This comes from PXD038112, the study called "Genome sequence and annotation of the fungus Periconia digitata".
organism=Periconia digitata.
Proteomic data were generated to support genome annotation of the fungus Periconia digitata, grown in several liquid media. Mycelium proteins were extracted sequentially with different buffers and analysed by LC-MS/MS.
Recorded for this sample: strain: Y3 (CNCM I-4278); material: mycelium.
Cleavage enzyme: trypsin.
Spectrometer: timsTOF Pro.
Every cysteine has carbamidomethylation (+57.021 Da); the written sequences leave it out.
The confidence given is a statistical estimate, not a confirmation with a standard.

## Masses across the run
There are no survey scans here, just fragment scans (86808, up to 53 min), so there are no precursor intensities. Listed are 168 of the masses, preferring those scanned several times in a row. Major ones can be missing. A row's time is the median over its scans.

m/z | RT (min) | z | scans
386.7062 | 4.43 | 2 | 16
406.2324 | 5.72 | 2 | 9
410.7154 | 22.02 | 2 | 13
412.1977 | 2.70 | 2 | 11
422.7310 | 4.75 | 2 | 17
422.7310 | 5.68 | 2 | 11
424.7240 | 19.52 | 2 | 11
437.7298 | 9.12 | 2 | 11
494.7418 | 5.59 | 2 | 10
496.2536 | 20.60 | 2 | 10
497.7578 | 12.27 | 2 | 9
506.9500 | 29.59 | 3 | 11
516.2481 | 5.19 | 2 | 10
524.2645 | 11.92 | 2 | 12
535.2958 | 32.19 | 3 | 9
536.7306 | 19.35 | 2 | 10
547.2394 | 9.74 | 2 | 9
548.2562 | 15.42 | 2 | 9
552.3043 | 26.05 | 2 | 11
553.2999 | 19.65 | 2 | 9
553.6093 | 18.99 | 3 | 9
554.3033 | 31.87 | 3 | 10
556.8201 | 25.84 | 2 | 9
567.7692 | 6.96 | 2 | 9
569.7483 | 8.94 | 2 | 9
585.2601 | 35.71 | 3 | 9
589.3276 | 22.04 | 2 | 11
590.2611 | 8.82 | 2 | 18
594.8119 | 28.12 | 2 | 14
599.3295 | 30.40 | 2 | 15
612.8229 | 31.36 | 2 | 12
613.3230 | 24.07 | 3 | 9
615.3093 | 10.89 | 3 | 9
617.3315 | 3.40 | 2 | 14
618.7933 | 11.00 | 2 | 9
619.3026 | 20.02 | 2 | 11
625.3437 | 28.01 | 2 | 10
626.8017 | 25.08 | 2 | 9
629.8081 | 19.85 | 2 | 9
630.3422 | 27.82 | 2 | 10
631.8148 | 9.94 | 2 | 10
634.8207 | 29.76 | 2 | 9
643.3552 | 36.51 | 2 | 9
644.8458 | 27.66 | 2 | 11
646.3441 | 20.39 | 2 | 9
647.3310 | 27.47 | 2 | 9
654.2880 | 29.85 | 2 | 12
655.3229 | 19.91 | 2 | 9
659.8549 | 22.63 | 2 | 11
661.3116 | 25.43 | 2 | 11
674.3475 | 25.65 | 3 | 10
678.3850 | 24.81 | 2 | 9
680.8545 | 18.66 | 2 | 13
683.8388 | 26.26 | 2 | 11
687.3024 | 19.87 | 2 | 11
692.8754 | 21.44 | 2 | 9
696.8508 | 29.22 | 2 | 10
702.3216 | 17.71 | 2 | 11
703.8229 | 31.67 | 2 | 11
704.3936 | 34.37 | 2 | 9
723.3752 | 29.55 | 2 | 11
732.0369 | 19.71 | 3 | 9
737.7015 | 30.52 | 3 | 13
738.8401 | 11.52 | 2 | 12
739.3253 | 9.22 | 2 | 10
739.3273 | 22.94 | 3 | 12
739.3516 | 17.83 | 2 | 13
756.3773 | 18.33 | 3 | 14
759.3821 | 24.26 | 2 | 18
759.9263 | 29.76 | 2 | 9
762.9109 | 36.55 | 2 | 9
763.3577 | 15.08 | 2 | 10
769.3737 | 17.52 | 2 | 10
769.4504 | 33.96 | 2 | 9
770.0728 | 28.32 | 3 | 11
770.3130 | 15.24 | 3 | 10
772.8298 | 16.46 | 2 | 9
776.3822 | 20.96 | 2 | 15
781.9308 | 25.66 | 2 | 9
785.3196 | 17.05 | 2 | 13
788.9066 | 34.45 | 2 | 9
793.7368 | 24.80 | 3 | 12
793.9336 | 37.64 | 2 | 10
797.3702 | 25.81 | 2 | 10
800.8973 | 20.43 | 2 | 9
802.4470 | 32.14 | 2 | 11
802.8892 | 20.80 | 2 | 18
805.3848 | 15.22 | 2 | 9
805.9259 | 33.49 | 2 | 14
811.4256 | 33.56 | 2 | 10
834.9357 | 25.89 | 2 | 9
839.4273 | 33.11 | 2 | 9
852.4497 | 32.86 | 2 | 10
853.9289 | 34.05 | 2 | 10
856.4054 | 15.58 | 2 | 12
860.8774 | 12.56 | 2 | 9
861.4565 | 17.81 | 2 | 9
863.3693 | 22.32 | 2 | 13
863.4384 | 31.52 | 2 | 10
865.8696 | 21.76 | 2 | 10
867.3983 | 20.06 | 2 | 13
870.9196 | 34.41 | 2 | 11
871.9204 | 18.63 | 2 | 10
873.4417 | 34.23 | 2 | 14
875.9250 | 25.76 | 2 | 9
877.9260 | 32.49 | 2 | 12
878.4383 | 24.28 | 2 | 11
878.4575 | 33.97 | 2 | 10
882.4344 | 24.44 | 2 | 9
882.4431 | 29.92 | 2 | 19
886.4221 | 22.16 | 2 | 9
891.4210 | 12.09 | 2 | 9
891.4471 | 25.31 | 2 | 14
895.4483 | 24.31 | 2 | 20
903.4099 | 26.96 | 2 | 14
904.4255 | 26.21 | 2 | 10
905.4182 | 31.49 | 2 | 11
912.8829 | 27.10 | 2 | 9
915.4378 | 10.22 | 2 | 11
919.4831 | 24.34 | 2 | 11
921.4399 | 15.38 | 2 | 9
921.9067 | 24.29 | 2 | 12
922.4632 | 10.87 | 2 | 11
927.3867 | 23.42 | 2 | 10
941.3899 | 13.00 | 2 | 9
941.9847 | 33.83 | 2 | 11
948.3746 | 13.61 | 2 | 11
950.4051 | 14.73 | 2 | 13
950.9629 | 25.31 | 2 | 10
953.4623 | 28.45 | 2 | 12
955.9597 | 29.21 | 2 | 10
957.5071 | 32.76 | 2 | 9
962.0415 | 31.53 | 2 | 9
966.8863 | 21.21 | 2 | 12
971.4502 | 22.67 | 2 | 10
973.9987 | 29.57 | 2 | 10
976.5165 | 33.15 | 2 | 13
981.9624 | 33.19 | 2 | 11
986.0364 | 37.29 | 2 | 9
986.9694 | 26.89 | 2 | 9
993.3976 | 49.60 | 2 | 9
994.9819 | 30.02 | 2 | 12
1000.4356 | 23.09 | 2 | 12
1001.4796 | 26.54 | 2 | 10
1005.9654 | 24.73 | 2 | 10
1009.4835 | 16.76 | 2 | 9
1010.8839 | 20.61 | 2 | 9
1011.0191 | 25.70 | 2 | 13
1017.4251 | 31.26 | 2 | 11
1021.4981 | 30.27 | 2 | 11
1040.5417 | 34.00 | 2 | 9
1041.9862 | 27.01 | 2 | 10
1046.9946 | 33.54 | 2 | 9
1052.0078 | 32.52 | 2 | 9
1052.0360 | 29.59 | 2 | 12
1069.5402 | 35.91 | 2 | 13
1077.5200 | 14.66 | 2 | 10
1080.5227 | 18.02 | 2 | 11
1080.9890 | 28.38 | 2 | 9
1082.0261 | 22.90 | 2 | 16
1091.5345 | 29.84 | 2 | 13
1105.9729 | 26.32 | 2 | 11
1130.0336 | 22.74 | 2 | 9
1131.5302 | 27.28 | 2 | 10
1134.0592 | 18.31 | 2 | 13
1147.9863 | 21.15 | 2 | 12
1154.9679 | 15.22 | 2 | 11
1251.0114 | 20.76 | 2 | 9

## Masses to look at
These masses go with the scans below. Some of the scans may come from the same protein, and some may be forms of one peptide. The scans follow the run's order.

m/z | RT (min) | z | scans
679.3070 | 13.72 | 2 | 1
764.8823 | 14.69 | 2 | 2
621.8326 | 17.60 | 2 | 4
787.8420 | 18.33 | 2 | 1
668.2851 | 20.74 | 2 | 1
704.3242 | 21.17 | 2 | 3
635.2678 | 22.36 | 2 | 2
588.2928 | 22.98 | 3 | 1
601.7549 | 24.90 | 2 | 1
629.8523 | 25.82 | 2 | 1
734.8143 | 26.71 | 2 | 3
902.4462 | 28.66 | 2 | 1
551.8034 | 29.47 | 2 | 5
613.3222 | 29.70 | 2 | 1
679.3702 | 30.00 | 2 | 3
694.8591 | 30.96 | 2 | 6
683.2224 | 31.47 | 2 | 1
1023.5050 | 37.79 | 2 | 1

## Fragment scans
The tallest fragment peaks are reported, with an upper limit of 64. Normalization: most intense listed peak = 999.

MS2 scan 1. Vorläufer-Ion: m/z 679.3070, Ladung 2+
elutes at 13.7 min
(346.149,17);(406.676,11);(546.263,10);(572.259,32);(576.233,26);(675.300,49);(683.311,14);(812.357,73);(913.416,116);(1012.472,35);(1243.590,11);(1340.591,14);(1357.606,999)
Identified fragments: y5 at 576.23; y6 +V at 675.30; y7 +H at 812.36; y9 +VT at 1012.47; y10^2+ +M at 572.26; b6 at 683.31; prec at 1357.61
Potential peptides:
#1 DVMVTHVDDNGR (confidence 99%)
Source protein: Probable endonuclease LCL3 (PDIGIT_LOCUS14342, A0A9W4XR30)

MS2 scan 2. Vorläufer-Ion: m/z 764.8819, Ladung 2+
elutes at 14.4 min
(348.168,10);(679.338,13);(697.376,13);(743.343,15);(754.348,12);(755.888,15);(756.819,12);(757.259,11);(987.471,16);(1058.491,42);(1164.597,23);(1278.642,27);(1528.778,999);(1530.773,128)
Identified fragments: y7 at 697.38; y12 at 1164.60; y13 +N at 1278.64; b3-17 at 348.17; prec-18^2+ at 755.89; prec at 1528.78
Potential peptides:
#1 HINPANNAGLPDAPK (confidence 60%)
#2 none of these (confidence 40%)
Source protein: Probable endonuclease LCL3 (PDIGIT_LOCUS14342, A0A9W4XR30), if the peptide is right

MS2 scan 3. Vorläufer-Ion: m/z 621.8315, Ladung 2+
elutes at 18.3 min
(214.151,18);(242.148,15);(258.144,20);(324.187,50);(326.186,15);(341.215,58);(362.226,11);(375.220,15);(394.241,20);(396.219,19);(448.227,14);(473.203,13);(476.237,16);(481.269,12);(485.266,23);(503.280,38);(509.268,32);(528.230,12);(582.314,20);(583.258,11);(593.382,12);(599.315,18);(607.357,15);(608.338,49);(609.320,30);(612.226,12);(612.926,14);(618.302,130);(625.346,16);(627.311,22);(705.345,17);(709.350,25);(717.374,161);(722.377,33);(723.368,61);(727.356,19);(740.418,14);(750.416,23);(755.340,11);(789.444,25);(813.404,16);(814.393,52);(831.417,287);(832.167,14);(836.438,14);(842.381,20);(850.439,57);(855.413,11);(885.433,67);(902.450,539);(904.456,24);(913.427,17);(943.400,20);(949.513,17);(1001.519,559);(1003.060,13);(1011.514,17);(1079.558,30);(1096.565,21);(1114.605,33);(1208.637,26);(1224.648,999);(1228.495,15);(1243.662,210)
Identified fragments: y3 +VEK at 375.22; y4 +Q at 503.28; y5 +D at 618.30; y6 +V at 717.37; y7 +N at 831.42; y8 +A at 902.45; y9 +V at 1001.52; y10 +L at 1114.61; b2 +QL at 242.15; b3 +V at 341.22; b10 at 1096.57; y2-18 at 258.14; y4-18 at 485.27; y7-18 at 813.40; y7-17 at 814.39; y8-17 at 885.43; b3-17 at 324.19; b4-18 at 394.24; b5-17 at 509.27; b6-18 at 607.36; b6-17 at 608.34; b7-18 at 722.38; b7-17 at 723.37; b8-18 at 850.44; b9-18 at 949.51; a2 at 214.15
Potential peptides:
#1 QLVANVDQVEK (confidence 99%)
Source protein: Probable endonuclease LCL3 (PDIGIT_LOCUS14342, A0A9W4XR30)

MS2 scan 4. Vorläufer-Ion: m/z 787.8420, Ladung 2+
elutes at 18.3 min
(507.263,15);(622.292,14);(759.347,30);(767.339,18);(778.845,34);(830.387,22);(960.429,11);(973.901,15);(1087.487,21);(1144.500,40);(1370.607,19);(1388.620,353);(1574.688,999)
Identified fragments: y4 at 507.26; y5 +D at 622.29; y6 +H at 759.35; y7 +A at 830.39; y9 +QE at 1087.49; y10 +G at 1144.50; y12 +PF at 1388.62; y12-18 at 1370.61; prec-18^2+ at 778.85; prec at 1574.69
Potential peptides:
#1 GEPFGQEAHDFANR (confidence 99%)
Source protein: Probable endonuclease LCL3 (PDIGIT_LOCUS14342, A0A9W4XR30)

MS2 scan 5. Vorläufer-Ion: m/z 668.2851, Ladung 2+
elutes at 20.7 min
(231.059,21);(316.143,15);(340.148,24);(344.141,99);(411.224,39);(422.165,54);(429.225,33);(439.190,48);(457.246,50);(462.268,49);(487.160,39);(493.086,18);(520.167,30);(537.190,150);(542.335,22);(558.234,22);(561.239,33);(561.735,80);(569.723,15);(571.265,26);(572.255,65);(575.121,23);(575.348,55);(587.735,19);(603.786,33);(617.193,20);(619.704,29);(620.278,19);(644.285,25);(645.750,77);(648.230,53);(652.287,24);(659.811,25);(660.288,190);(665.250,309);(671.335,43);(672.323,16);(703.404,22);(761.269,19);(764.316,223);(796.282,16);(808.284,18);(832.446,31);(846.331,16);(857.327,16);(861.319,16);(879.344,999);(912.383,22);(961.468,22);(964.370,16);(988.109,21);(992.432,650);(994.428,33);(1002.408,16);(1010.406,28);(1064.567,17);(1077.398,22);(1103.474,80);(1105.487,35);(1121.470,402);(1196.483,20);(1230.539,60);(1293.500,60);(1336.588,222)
Identified fragments: y3 +CDK at 422.17; y4 +D at 537.19; y5 +Q at 665.25; y6 +V at 764.32; y7 +D at 879.34; y8 +I at 992.43; y9 +E at 1121.47; y9^2+ at 561.24; b3 +DVE at 344.14; b5 +ID at 572.26; b6 +V at 671.34; y4-17 at 520.17; y5-17 at 648.23; y7-18 at 861.32; y9-18 at 1103.47; a3 at 316.14
Potential peptides:
#1 DVEIDVQDCDK (confidence 99%)
Source protein: Probable endonuclease LCL3 (PDIGIT_LOCUS14342, A0A9W4XR30)

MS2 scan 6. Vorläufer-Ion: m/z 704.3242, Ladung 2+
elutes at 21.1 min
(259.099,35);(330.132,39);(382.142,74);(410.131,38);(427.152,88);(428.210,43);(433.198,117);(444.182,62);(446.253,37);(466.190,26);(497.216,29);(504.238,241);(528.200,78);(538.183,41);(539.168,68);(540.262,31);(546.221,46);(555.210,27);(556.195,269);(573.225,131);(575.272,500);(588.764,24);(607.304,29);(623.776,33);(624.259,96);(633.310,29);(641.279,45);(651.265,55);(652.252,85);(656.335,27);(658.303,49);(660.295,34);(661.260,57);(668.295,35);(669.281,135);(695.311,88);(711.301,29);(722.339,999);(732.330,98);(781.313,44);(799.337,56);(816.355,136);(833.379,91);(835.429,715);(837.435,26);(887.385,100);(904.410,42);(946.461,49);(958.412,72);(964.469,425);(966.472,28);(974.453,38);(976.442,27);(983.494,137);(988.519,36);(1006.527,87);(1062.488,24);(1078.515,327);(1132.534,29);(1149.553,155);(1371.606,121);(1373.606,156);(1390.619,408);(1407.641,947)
Identified fragments: y3 +EER at 433.20; y4 +A at 504.24; y5 +A at 575.27; y6 +F at 722.34; y7 +L at 835.43; y8 +E at 964.47; y9 +N at 1078.52; y10 +A at 1149.55; b3 +SGN at 259.10; b5 +AN at 444.18; b6 +E at 573.23; b8 +LF at 833.38; b9 +A at 904.41; y8-18 at 946.46; y10-17 at 1132.53; b5-17 at 427.15; b6-18 at 555.21; b6-17 at 556.20; b7-18 at 668.30; b7-17 at 669.28; b8-17 at 816.36; b9-17 at 887.39; b10-17 at 958.41; prec-18^2+ at 695.31; prec at 1407.64; internal-ANEL at 428.21
Potential peptides:
#1 SGNANELFAAEER (confidence 99%)
Source protein: Probable endonuclease LCL3 (PDIGIT_LOCUS14342, A0A9W4XR30)

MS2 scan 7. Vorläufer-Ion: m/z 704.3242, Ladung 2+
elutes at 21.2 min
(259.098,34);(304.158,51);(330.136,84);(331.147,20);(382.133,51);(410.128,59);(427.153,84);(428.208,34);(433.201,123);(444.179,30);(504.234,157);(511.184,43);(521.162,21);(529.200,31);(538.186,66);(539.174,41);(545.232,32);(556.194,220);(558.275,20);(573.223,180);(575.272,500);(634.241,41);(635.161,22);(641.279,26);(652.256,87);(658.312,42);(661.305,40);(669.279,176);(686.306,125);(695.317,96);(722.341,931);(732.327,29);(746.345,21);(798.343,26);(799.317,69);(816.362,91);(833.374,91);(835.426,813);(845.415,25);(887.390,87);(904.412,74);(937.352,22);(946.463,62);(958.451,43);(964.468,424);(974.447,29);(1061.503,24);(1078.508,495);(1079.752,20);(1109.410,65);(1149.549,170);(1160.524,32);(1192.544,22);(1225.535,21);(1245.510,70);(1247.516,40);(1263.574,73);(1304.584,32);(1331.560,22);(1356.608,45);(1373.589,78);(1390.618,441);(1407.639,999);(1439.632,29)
The same precursor as scan 6 and at about the same time. Shared peaks include scan 6's y3, y4, y5, y6, y7, y8, y9 and y10.
Identified fragments: y2 +ER at 304.16; y3 +E at 433.20; y4 +A at 504.23; y5 +A at 575.27; y6 +F at 722.34; y7 +L at 835.43; y8 +E at 964.47; y9 +N at 1078.51; y10 +A at 1149.55; y11 +N at 1263.57; b3 +SGN at 259.10; b4 +A at 330.14; b5 +N at 444.18; b6 +E at 573.22; b7 +L at 686.31; b8 +F at 833.37; b9 +A at 904.41; y8-18 at 946.46; b5-17 at 427.15; b6-17 at 556.19; b7-17 at 669.28; b9-17 at 887.39; a7 at 658.31; prec-18^2+ at 695.32; prec at 1407.64; internal-ANEL at 428.21
Potential peptides:
#1 SGNANELFAAEER (confidence 99%)
Source protein: Probable endonuclease LCL3 (PDIGIT_LOCUS14342, A0A9W4XR30)

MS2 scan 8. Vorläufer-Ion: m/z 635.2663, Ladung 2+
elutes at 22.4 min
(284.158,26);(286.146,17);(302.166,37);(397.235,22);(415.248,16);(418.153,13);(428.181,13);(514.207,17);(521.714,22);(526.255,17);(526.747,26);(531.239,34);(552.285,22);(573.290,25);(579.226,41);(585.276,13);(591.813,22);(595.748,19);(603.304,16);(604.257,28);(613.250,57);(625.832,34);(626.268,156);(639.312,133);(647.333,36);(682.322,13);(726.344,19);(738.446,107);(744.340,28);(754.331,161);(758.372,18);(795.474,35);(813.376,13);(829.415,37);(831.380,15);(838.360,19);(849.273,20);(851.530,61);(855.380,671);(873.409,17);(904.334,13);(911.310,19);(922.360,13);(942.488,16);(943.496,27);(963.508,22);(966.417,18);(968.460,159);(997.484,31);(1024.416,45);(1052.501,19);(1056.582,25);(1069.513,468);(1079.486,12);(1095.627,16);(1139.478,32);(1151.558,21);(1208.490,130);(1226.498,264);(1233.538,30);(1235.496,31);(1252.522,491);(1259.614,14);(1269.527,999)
Identified fragments: no assignments
Potential peptides: not identified

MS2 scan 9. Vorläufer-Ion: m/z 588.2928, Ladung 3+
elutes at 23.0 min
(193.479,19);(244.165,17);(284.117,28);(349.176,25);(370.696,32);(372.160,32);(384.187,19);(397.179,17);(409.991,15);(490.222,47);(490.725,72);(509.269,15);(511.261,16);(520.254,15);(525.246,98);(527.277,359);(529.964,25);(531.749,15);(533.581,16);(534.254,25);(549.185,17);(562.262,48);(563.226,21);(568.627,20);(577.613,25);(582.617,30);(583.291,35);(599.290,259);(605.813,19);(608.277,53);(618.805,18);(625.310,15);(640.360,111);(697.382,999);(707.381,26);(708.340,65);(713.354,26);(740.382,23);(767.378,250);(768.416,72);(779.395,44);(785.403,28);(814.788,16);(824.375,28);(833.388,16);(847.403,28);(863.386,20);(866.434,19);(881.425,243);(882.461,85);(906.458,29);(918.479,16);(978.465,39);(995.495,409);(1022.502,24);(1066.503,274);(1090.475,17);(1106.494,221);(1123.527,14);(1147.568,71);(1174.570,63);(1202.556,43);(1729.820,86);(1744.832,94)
Identified fragments: y2 +PK at 244.17; y5 +PDA at 527.28; y6 +L at 640.36; y7 +G at 697.38; y8 +A at 768.42; y9 +N at 882.46; b3 +SFH at 372.16; b5 +IN at 599.29; b7 +PA at 767.38; b7^2+ at 384.19; b8 +N at 881.43; b10 +NA at 1066.50; b11 +G at 1123.53; b11^2+ at 562.26; b12^2+ +L at 618.81; y5-18 at 509.27; y12-17 at 1147.57; b10-17^2+ at 525.25; b11-17 at 1106.49; prec-17^3+ at 582.62; internal-NPAN at 397.18
Potential peptides:
#1 SFHINPANNAGLPDAPK (confidence 99%)
Source protein: Probable endonuclease LCL3 (PDIGIT_LOCUS14342, A0A9W4XR30)

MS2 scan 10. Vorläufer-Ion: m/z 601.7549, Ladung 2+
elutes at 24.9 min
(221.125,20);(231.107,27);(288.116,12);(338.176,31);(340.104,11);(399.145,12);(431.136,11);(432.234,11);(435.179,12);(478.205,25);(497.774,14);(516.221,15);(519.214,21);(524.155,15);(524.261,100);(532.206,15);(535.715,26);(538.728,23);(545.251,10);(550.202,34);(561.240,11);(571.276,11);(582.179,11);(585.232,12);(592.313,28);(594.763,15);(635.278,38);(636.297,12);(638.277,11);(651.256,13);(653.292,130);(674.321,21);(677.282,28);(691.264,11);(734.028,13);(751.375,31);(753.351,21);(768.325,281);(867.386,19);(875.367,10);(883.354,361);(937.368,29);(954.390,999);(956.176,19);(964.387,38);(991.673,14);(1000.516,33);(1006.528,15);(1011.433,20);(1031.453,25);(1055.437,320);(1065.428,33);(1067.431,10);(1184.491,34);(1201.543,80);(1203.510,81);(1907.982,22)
Identified fragments: y2 +YR at 338.18; y3 +W at 524.26; y4 +E at 653.29; y5 +D at 768.33; y6 +D at 883.35; y7 +A at 954.39; y8 +T at 1055.44; b4 at 435.18; b5 +D at 550.20; y4-18 at 635.28; y7-17 at 937.37; y8-18^2+ at 519.21; b2-18 at 231.11; b5-18 at 532.21; a2 at 221.13; internal-TAD at 288.12; internal-ADDE at 431.14
Potential peptides:
#1 FTADDEWYR (confidence 99%)
Source protein: Probable endonuclease LCL3 (PDIGIT_LOCUS14342, A0A9W4XR30)

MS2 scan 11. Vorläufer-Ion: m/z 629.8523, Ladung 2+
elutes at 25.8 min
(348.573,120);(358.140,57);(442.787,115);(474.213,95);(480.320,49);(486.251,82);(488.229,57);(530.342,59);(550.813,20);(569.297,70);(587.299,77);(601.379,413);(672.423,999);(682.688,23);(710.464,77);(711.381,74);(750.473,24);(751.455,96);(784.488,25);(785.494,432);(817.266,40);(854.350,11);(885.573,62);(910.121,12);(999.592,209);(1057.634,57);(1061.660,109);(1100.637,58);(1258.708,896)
Identified fragments: y4 at 530.34; y5 +A at 601.38; y6 +A at 672.42; y7 +L at 785.49; y8^2+ +V at 442.79; y9 +D at 999.59; y10 +T at 1100.64; b5 at 474.21; b6 +L at 587.30; b6-18 at 569.30; b8-18 at 711.38; prec at 1258.71
Potential peptides:
#1 SATDVLAALNKR (confidence 99%)
Source protein: Probable endonuclease LCL3 (PDIGIT_LOCUS14342, A0A9W4XR30)

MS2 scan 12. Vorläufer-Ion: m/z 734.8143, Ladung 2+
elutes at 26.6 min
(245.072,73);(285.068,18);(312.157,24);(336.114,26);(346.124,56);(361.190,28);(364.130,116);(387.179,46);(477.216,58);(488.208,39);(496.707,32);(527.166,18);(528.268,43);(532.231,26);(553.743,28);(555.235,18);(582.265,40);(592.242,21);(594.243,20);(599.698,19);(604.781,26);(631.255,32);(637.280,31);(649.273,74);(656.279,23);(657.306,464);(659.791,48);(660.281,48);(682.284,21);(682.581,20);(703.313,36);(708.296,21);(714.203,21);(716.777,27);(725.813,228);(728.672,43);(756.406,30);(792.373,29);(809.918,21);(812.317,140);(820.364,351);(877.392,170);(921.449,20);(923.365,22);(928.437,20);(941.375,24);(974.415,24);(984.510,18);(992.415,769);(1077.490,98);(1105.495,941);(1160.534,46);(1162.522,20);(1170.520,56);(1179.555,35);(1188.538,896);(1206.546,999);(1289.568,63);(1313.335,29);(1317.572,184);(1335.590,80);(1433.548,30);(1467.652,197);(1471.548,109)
Identified fragments: y3 +TED at 364.13; y4 +L at 477.22; y5 +D at 592.24; y6 +G at 649.27; y7 +Y at 812.32; y8 +E at 941.38; b4 at 528.27; b5 +E at 657.31; b6 +Y at 820.36; b7 +G at 877.39; b8 +D at 992.42; b8^2+ at 496.71; b9 +L at 1105.50; b10 +T at 1206.55; b11 +E at 1335.59; y2-18 at 245.07; y3-18 at 346.12; y6-18 at 631.26; y8-18 at 923.37; b8-18 at 974.42; b8-17^2+ at 488.21; b10-18 at 1188.54; b11-18 at 1317.57; b11-17^2+ at 659.79; a6 at 792.37; prec-18^2+ at 725.81; internal-YGD at 336.11
Potential peptides:
#1 RGQWEYGDLTED (confidence 99%)
Source protein: Probable endonuclease LCL3 (PDIGIT_LOCUS14342, A0A9W4XR30)

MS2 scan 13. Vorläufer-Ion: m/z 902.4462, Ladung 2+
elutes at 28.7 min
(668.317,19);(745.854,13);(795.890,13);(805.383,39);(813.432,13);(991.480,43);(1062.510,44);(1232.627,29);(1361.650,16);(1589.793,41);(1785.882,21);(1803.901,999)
Identified fragments: y6 at 668.32; y7 +H at 805.38; y9 +SV at 991.48; y10 +A at 1062.51; y12 +GL at 1232.63; y13 +E at 1361.65; y14^2+ +E at 745.85; y15 +V at 1589.79; b8 at 813.43; prec at 1803.90
Potential peptides:
#1 TLVEEGLASVHAYSAEK (confidence 99%)
Source protein: Probable endonuclease LCL3 (PDIGIT_LOCUS14342, A0A9W4XR30)

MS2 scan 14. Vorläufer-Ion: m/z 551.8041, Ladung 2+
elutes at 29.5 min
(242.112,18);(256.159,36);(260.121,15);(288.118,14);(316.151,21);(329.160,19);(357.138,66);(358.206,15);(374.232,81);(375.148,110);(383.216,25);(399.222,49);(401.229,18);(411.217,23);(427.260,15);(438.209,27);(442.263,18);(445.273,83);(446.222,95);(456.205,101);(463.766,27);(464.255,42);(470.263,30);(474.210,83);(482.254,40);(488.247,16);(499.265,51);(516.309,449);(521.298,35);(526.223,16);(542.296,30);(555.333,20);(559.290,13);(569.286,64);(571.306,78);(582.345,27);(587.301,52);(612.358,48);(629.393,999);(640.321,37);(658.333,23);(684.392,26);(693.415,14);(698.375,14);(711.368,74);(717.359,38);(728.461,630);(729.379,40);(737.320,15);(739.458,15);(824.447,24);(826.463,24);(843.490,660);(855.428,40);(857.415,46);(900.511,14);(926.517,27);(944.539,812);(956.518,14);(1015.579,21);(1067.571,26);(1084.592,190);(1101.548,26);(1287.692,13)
Relative to scan 11, this peptide measures about 156.10 Da lighter. Shared peaks include that scan's b5 and b6. Shifted by that mass: that scan's y5 to 445.27 (y4 here), y7 to 629.39 (y6 here), y9 to 843.49 (y8 here), y10 to 944.54 (y9 here).
Identified fragments: y3 +LNK at 374.23; y4 +A at 445.27; y5 +A at 516.31; y6 +L at 629.39; y7 +V at 728.46; y8 +D at 843.49; y9 +T at 944.54; y10 +A at 1015.58; b3 +SAT at 260.12; b4 +D at 375.15; b5 +V at 474.21; b6 +L at 587.30; b7 +A at 658.33; b8 +A at 729.38; b10 +LN at 956.52; y4-18 at 427.26; y6-17 at 612.36; y8-17 at 826.46; y9-18 at 926.52; y9-18^2+ at 463.77; y9-17^2+ at 464.26; b3-18 at 242.11; b4-18 at 357.14; b5-18 at 456.21; b6-18 at 569.29; b7-18 at 640.32; b8-18 at 711.37; b9-18 at 824.45; a5 at 446.22; internal-ATD at 288.12; internal-DVLA at 399.22
Potential peptides:
#1 SATDVLAALNK (confidence 99%)
Source protein: Probable endonuclease LCL3 (PDIGIT_LOCUS14342, A0A9W4XR30)

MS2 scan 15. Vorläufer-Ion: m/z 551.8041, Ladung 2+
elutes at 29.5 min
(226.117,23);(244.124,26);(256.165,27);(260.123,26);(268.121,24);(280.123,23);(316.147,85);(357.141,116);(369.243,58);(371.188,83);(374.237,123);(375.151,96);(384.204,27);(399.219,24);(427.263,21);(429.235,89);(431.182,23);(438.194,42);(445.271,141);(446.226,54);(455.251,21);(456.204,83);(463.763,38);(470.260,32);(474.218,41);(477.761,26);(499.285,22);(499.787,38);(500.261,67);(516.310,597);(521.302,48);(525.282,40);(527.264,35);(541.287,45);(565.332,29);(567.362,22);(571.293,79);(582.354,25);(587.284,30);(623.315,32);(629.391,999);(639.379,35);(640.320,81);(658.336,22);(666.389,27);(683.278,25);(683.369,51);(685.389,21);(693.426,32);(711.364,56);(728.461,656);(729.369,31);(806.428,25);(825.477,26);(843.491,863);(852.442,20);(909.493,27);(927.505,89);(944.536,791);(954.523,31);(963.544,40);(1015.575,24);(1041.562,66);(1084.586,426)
Same precursor as scan 14 and at about the same time. Recurring here: that scan's y3, y4, y5, y6, y7, y8, y9 and y10.
Identified fragments: y3 +LNK at 374.24; y4 +A at 445.27; y5 +A at 516.31; y6 +L at 629.39; y7 +V at 728.46; y8 +D at 843.49; y9 +T at 944.54; y10 +A at 1015.58; b3 +SAT at 260.12; b4 +D at 375.15; b5 +V at 474.22; b7 +LA at 658.34; b8 +A at 729.37; y2-17 at 244.12; y4-18 at 427.26; y5-17 at 499.29; y8-18 at 825.48; y9-17 at 927.51; y9-18^2+ at 463.76; y10-17^2+ at 499.79; b4-18 at 357.14; b5-18 at 456.20; b7-18 at 640.32; b8-18 at 711.36; internal-LAA at 256.17; internal-TDV at 316.15; internal-DVLA at 399.22
Potential peptides:
#1 SATDVLAALNK (confidence 99%)
Source protein: Probable endonuclease LCL3 (PDIGIT_LOCUS14342, A0A9W4XR30)

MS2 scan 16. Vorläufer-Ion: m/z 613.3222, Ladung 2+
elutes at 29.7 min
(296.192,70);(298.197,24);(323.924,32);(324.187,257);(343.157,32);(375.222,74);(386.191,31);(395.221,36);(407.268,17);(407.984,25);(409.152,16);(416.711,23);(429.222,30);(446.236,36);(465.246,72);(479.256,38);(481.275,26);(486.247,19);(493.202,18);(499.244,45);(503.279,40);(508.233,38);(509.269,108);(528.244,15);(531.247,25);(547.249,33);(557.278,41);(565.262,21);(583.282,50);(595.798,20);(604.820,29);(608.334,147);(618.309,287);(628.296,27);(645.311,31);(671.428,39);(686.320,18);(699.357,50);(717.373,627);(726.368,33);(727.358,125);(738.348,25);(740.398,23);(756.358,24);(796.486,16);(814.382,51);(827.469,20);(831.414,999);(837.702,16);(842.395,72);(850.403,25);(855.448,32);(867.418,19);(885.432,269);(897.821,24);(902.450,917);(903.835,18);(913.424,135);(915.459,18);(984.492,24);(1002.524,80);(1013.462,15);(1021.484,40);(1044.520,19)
Relative to scan 3, this peptide measures about 17.02 Da lighter. The peaks in common include that scan's y3, y4, y5, y6, y7 and y8. Shifted by that mass: scan 3's b3 to 324.19.
Identified fragments: y3 +VEK at 375.22; y4 +Q at 503.28; y5 +D at 618.31; y6 +V at 717.37; y7 +N at 831.41; y8 +A at 902.45; b3 +(pyro)-QLV at 324.19; b4 +A at 395.22; b5 +N at 509.27; b6 +V at 608.33; y4-17 at 486.25; y6-18 at 699.36; y7-17 at 814.38; y8-17 at 885.43; y9-17 at 984.49; a3 at 296.19; a5 at 481.28; internal-VDQ at 343.16
Potential peptides:
#1 (pyro)-QLVANVDQVEK (confidence 99%)
Source protein: Probable endonuclease LCL3 (PDIGIT_LOCUS14342, A0A9W4XR30)

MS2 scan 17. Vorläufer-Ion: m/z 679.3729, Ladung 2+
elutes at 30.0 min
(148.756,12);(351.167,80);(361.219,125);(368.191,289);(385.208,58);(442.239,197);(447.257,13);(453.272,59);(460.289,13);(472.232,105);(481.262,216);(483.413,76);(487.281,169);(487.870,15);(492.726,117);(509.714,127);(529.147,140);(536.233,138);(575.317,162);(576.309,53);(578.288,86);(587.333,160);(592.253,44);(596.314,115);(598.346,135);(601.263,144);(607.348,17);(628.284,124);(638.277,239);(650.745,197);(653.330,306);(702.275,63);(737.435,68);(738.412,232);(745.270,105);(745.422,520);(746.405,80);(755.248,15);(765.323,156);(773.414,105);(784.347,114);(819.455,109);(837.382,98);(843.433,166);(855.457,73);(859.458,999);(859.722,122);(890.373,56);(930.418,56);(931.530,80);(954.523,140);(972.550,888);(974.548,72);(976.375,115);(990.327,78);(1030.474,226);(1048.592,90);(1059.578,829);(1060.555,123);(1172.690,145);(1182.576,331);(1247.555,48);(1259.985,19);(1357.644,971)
Identified fragments: y3 +VSR at 361.22; y4 +V at 460.29; y5 +D at 575.32; y7 +GI at 745.42; y8 +N at 859.46; y9 +I at 972.55; y10 +S at 1059.58; b4-18 at 368.19; b7-17 at 653.33; internal-GIDV at 385.21
Potential peptides:
#1 ANISINGIDVVSR (confidence 99%)
Source protein: Kinetochore protein mis14 (PDIGIT_LOCUS7699, A0A9W4UEB8)

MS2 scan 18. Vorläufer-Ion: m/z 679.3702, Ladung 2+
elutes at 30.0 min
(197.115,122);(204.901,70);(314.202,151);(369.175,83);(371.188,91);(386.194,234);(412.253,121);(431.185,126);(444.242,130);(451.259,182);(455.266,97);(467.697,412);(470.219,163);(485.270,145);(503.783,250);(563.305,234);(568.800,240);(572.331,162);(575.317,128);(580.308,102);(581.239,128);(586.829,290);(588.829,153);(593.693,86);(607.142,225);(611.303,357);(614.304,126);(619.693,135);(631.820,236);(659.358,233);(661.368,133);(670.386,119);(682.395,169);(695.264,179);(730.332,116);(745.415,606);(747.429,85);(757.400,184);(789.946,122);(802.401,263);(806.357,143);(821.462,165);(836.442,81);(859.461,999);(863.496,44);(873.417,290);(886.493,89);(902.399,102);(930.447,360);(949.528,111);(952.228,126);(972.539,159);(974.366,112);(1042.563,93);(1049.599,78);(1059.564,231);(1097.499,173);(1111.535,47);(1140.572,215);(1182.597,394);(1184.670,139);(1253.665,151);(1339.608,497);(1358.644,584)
The same precursor as scan 17 and at about the same time. Recurring here: scan 17's y5, y7, y8, y9 and y10.
Identified fragments: y5 at 575.32; y7 +GI at 745.42; y8 +N at 859.46; y9 +I at 972.54; y10 +S at 1059.56; y11^2+ +I at 586.83; b4 at 386.19; y6-18 at 670.39; y10-17 at 1042.56; b4-17 at 369.18
Potential peptides:
#1 ANISINGIDVVSR (confidence 99%)
Source protein: Kinetochore protein mis14 (PDIGIT_LOCUS7699, A0A9W4UEB8)

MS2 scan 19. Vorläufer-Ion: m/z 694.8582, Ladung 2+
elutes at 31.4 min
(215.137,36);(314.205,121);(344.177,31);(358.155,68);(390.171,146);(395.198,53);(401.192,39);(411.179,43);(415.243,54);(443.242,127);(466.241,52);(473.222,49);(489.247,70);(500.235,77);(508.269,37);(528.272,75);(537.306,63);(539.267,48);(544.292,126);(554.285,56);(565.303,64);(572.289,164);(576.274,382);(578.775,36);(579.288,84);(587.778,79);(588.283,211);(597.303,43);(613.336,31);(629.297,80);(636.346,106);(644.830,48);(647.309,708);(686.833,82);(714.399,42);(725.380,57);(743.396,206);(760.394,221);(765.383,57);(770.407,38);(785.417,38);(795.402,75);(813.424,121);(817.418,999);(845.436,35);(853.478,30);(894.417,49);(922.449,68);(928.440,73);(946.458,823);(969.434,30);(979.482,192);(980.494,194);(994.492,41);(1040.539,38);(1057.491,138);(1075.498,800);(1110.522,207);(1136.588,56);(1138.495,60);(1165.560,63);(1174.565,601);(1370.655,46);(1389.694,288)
Identified fragments: y3 +HAY at 390.17; y4 +V at 489.25; y5 +S at 576.27; y6 +A at 647.31; y7 +L at 760.39; y8 +G at 817.42; y9 +E at 946.46; y10 +E at 1075.50; y11 +V at 1174.57; b2 +TL at 215.14; b3 +V at 314.21; b4 +E at 443.24; b5 +E at 572.29; b8 +GLA at 813.42; b11 +SVH at 1136.59; y6-18 at 629.30; y9-18 at 928.44; y10-18 at 1057.49; y11-18^2+ at 578.78; b5-18 at 554.29; a5 at 544.29; internal-ASVH at 395.20
Potential peptides:
#1 TLVEEGLASVHAY (confidence 99%)
Source protein: Probable endonuclease LCL3 (PDIGIT_LOCUS14342, A0A9W4XR30)

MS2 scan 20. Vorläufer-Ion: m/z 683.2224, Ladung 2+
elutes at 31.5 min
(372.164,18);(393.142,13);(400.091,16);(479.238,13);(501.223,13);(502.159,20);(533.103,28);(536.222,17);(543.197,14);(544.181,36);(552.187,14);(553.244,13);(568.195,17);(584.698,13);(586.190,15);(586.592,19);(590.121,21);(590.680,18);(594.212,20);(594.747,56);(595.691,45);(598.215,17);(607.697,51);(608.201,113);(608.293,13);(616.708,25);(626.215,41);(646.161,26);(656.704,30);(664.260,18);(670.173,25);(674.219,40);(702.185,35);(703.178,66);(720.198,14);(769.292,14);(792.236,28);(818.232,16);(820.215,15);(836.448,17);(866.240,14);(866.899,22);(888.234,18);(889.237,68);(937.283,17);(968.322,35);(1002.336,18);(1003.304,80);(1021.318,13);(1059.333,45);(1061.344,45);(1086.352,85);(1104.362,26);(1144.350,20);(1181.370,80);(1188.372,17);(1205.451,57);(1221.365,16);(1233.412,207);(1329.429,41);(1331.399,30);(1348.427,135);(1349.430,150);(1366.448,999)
Identified fragments: y6 at 702.19; b3 +GQW at 372.16; b5 +EY at 664.26; b7 +GD(fe) at 889.24; b8 +L at 1002.34; b9-17 at 1086.35; prec-18^2+ at 674.22
Potential peptides:
#1 GQWEYGDLTED + an iron(III) ion in place of three protons (+52.911 Da) (site open) (confidence 40%)
#2 none of these (confidence 60%)
Source protein: Probable endonuclease LCL3 (PDIGIT_LOCUS14342, A0A9W4XR30), if the peptide is right

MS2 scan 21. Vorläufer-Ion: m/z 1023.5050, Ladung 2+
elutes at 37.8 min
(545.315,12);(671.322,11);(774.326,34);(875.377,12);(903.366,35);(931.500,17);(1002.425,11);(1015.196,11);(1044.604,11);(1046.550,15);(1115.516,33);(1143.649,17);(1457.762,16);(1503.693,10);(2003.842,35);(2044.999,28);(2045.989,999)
Identified fragments: y5 at 545.32; y9 at 931.50; y11 +VI at 1143.65; y14 +NAE at 1457.76; b8 at 774.33; b9 +E at 903.37; b10 +V at 1002.43; b11 +I at 1115.52; a9 at 875.38; prec at 2045.99
Potential peptides:
#1 TGEDSVNAEVISEGLAMVPK (confidence 90%)
Source protein: Probable endonuclease LCL3 (PDIGIT_LOCUS14342, A0A9W4XR30)

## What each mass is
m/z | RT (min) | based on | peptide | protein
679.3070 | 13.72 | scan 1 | DVMVTHVDDNGR | Probable endonuclease LCL3 (A0A9W4XR30)
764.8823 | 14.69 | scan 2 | HINPANNAGLPDAPK (uncertain) | Probable endonuclease LCL3 (A0A9W4XR30), if the peptide is right
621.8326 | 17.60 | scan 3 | QLVANVDQVEK | Probable endonuclease LCL3 (A0A9W4XR30)
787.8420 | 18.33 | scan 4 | GEPFGQEAHDFANR | Probable endonuclease LCL3 (A0A9W4XR30)
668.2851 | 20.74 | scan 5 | DVEIDVQDCDK | Probable endonuclease LCL3 (A0A9W4XR30)
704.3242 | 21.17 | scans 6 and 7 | SGNANELFAAEER | Probable endonuclease LCL3 (A0A9W4XR30)
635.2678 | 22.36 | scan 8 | unassigned | -
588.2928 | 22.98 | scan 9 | SFHINPANNAGLPDAPK | Probable endonuclease LCL3 (A0A9W4XR30)
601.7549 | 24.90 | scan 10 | FTADDEWYR | Probable endonuclease LCL3 (A0A9W4XR30)
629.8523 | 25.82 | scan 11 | SATDVLAALNKR | Probable endonuclease LCL3 (A0A9W4XR30)
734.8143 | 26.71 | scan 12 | RGQWEYGDLTED | Probable endonuclease LCL3 (A0A9W4XR30)
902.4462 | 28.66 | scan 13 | TLVEEGLASVHAYSAEK | Probable endonuclease LCL3 (A0A9W4XR30)
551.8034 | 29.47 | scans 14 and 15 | SATDVLAALNK | Probable endonuclease LCL3 (A0A9W4XR30)
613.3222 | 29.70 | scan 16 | (pyro)-QLVANVDQVEK | Probable endonuclease LCL3 (A0A9W4XR30)
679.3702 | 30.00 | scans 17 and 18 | ANISINGIDVVSR | Kinetochore protein mis14 (A0A9W4UEB8)
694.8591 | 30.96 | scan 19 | TLVEEGLASVHAY | Probable endonuclease LCL3 (A0A9W4XR30)
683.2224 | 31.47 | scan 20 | GQWEYGDLTED with an iron(III) ion in place of three protons (+52.911 Da); the site is not settled (only a guess) | Probable endonuclease LCL3 (A0A9W4XR30), if the peptide is right
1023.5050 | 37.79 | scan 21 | TGEDSVNAEVISEGLAMVPK | Probable endonuclease LCL3 (A0A9W4XR30)

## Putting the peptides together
- Scans 1, 3, 4, 5, 6, 7, 9, 10, 11, 12, 13, 14, 15, 16, 19 and 21: 13 peptides of Probable endonuclease LCL3 (PDIGIT_LOCUS14342, A0A9W4XR30). These scans cover residues 531-544, 550-560, 578-607, 653-664, 686-702, 711-719, 799-809, 825-844, 852-863 and 872-883 of its 883 residues. Scans 2 and 20 may belong here too.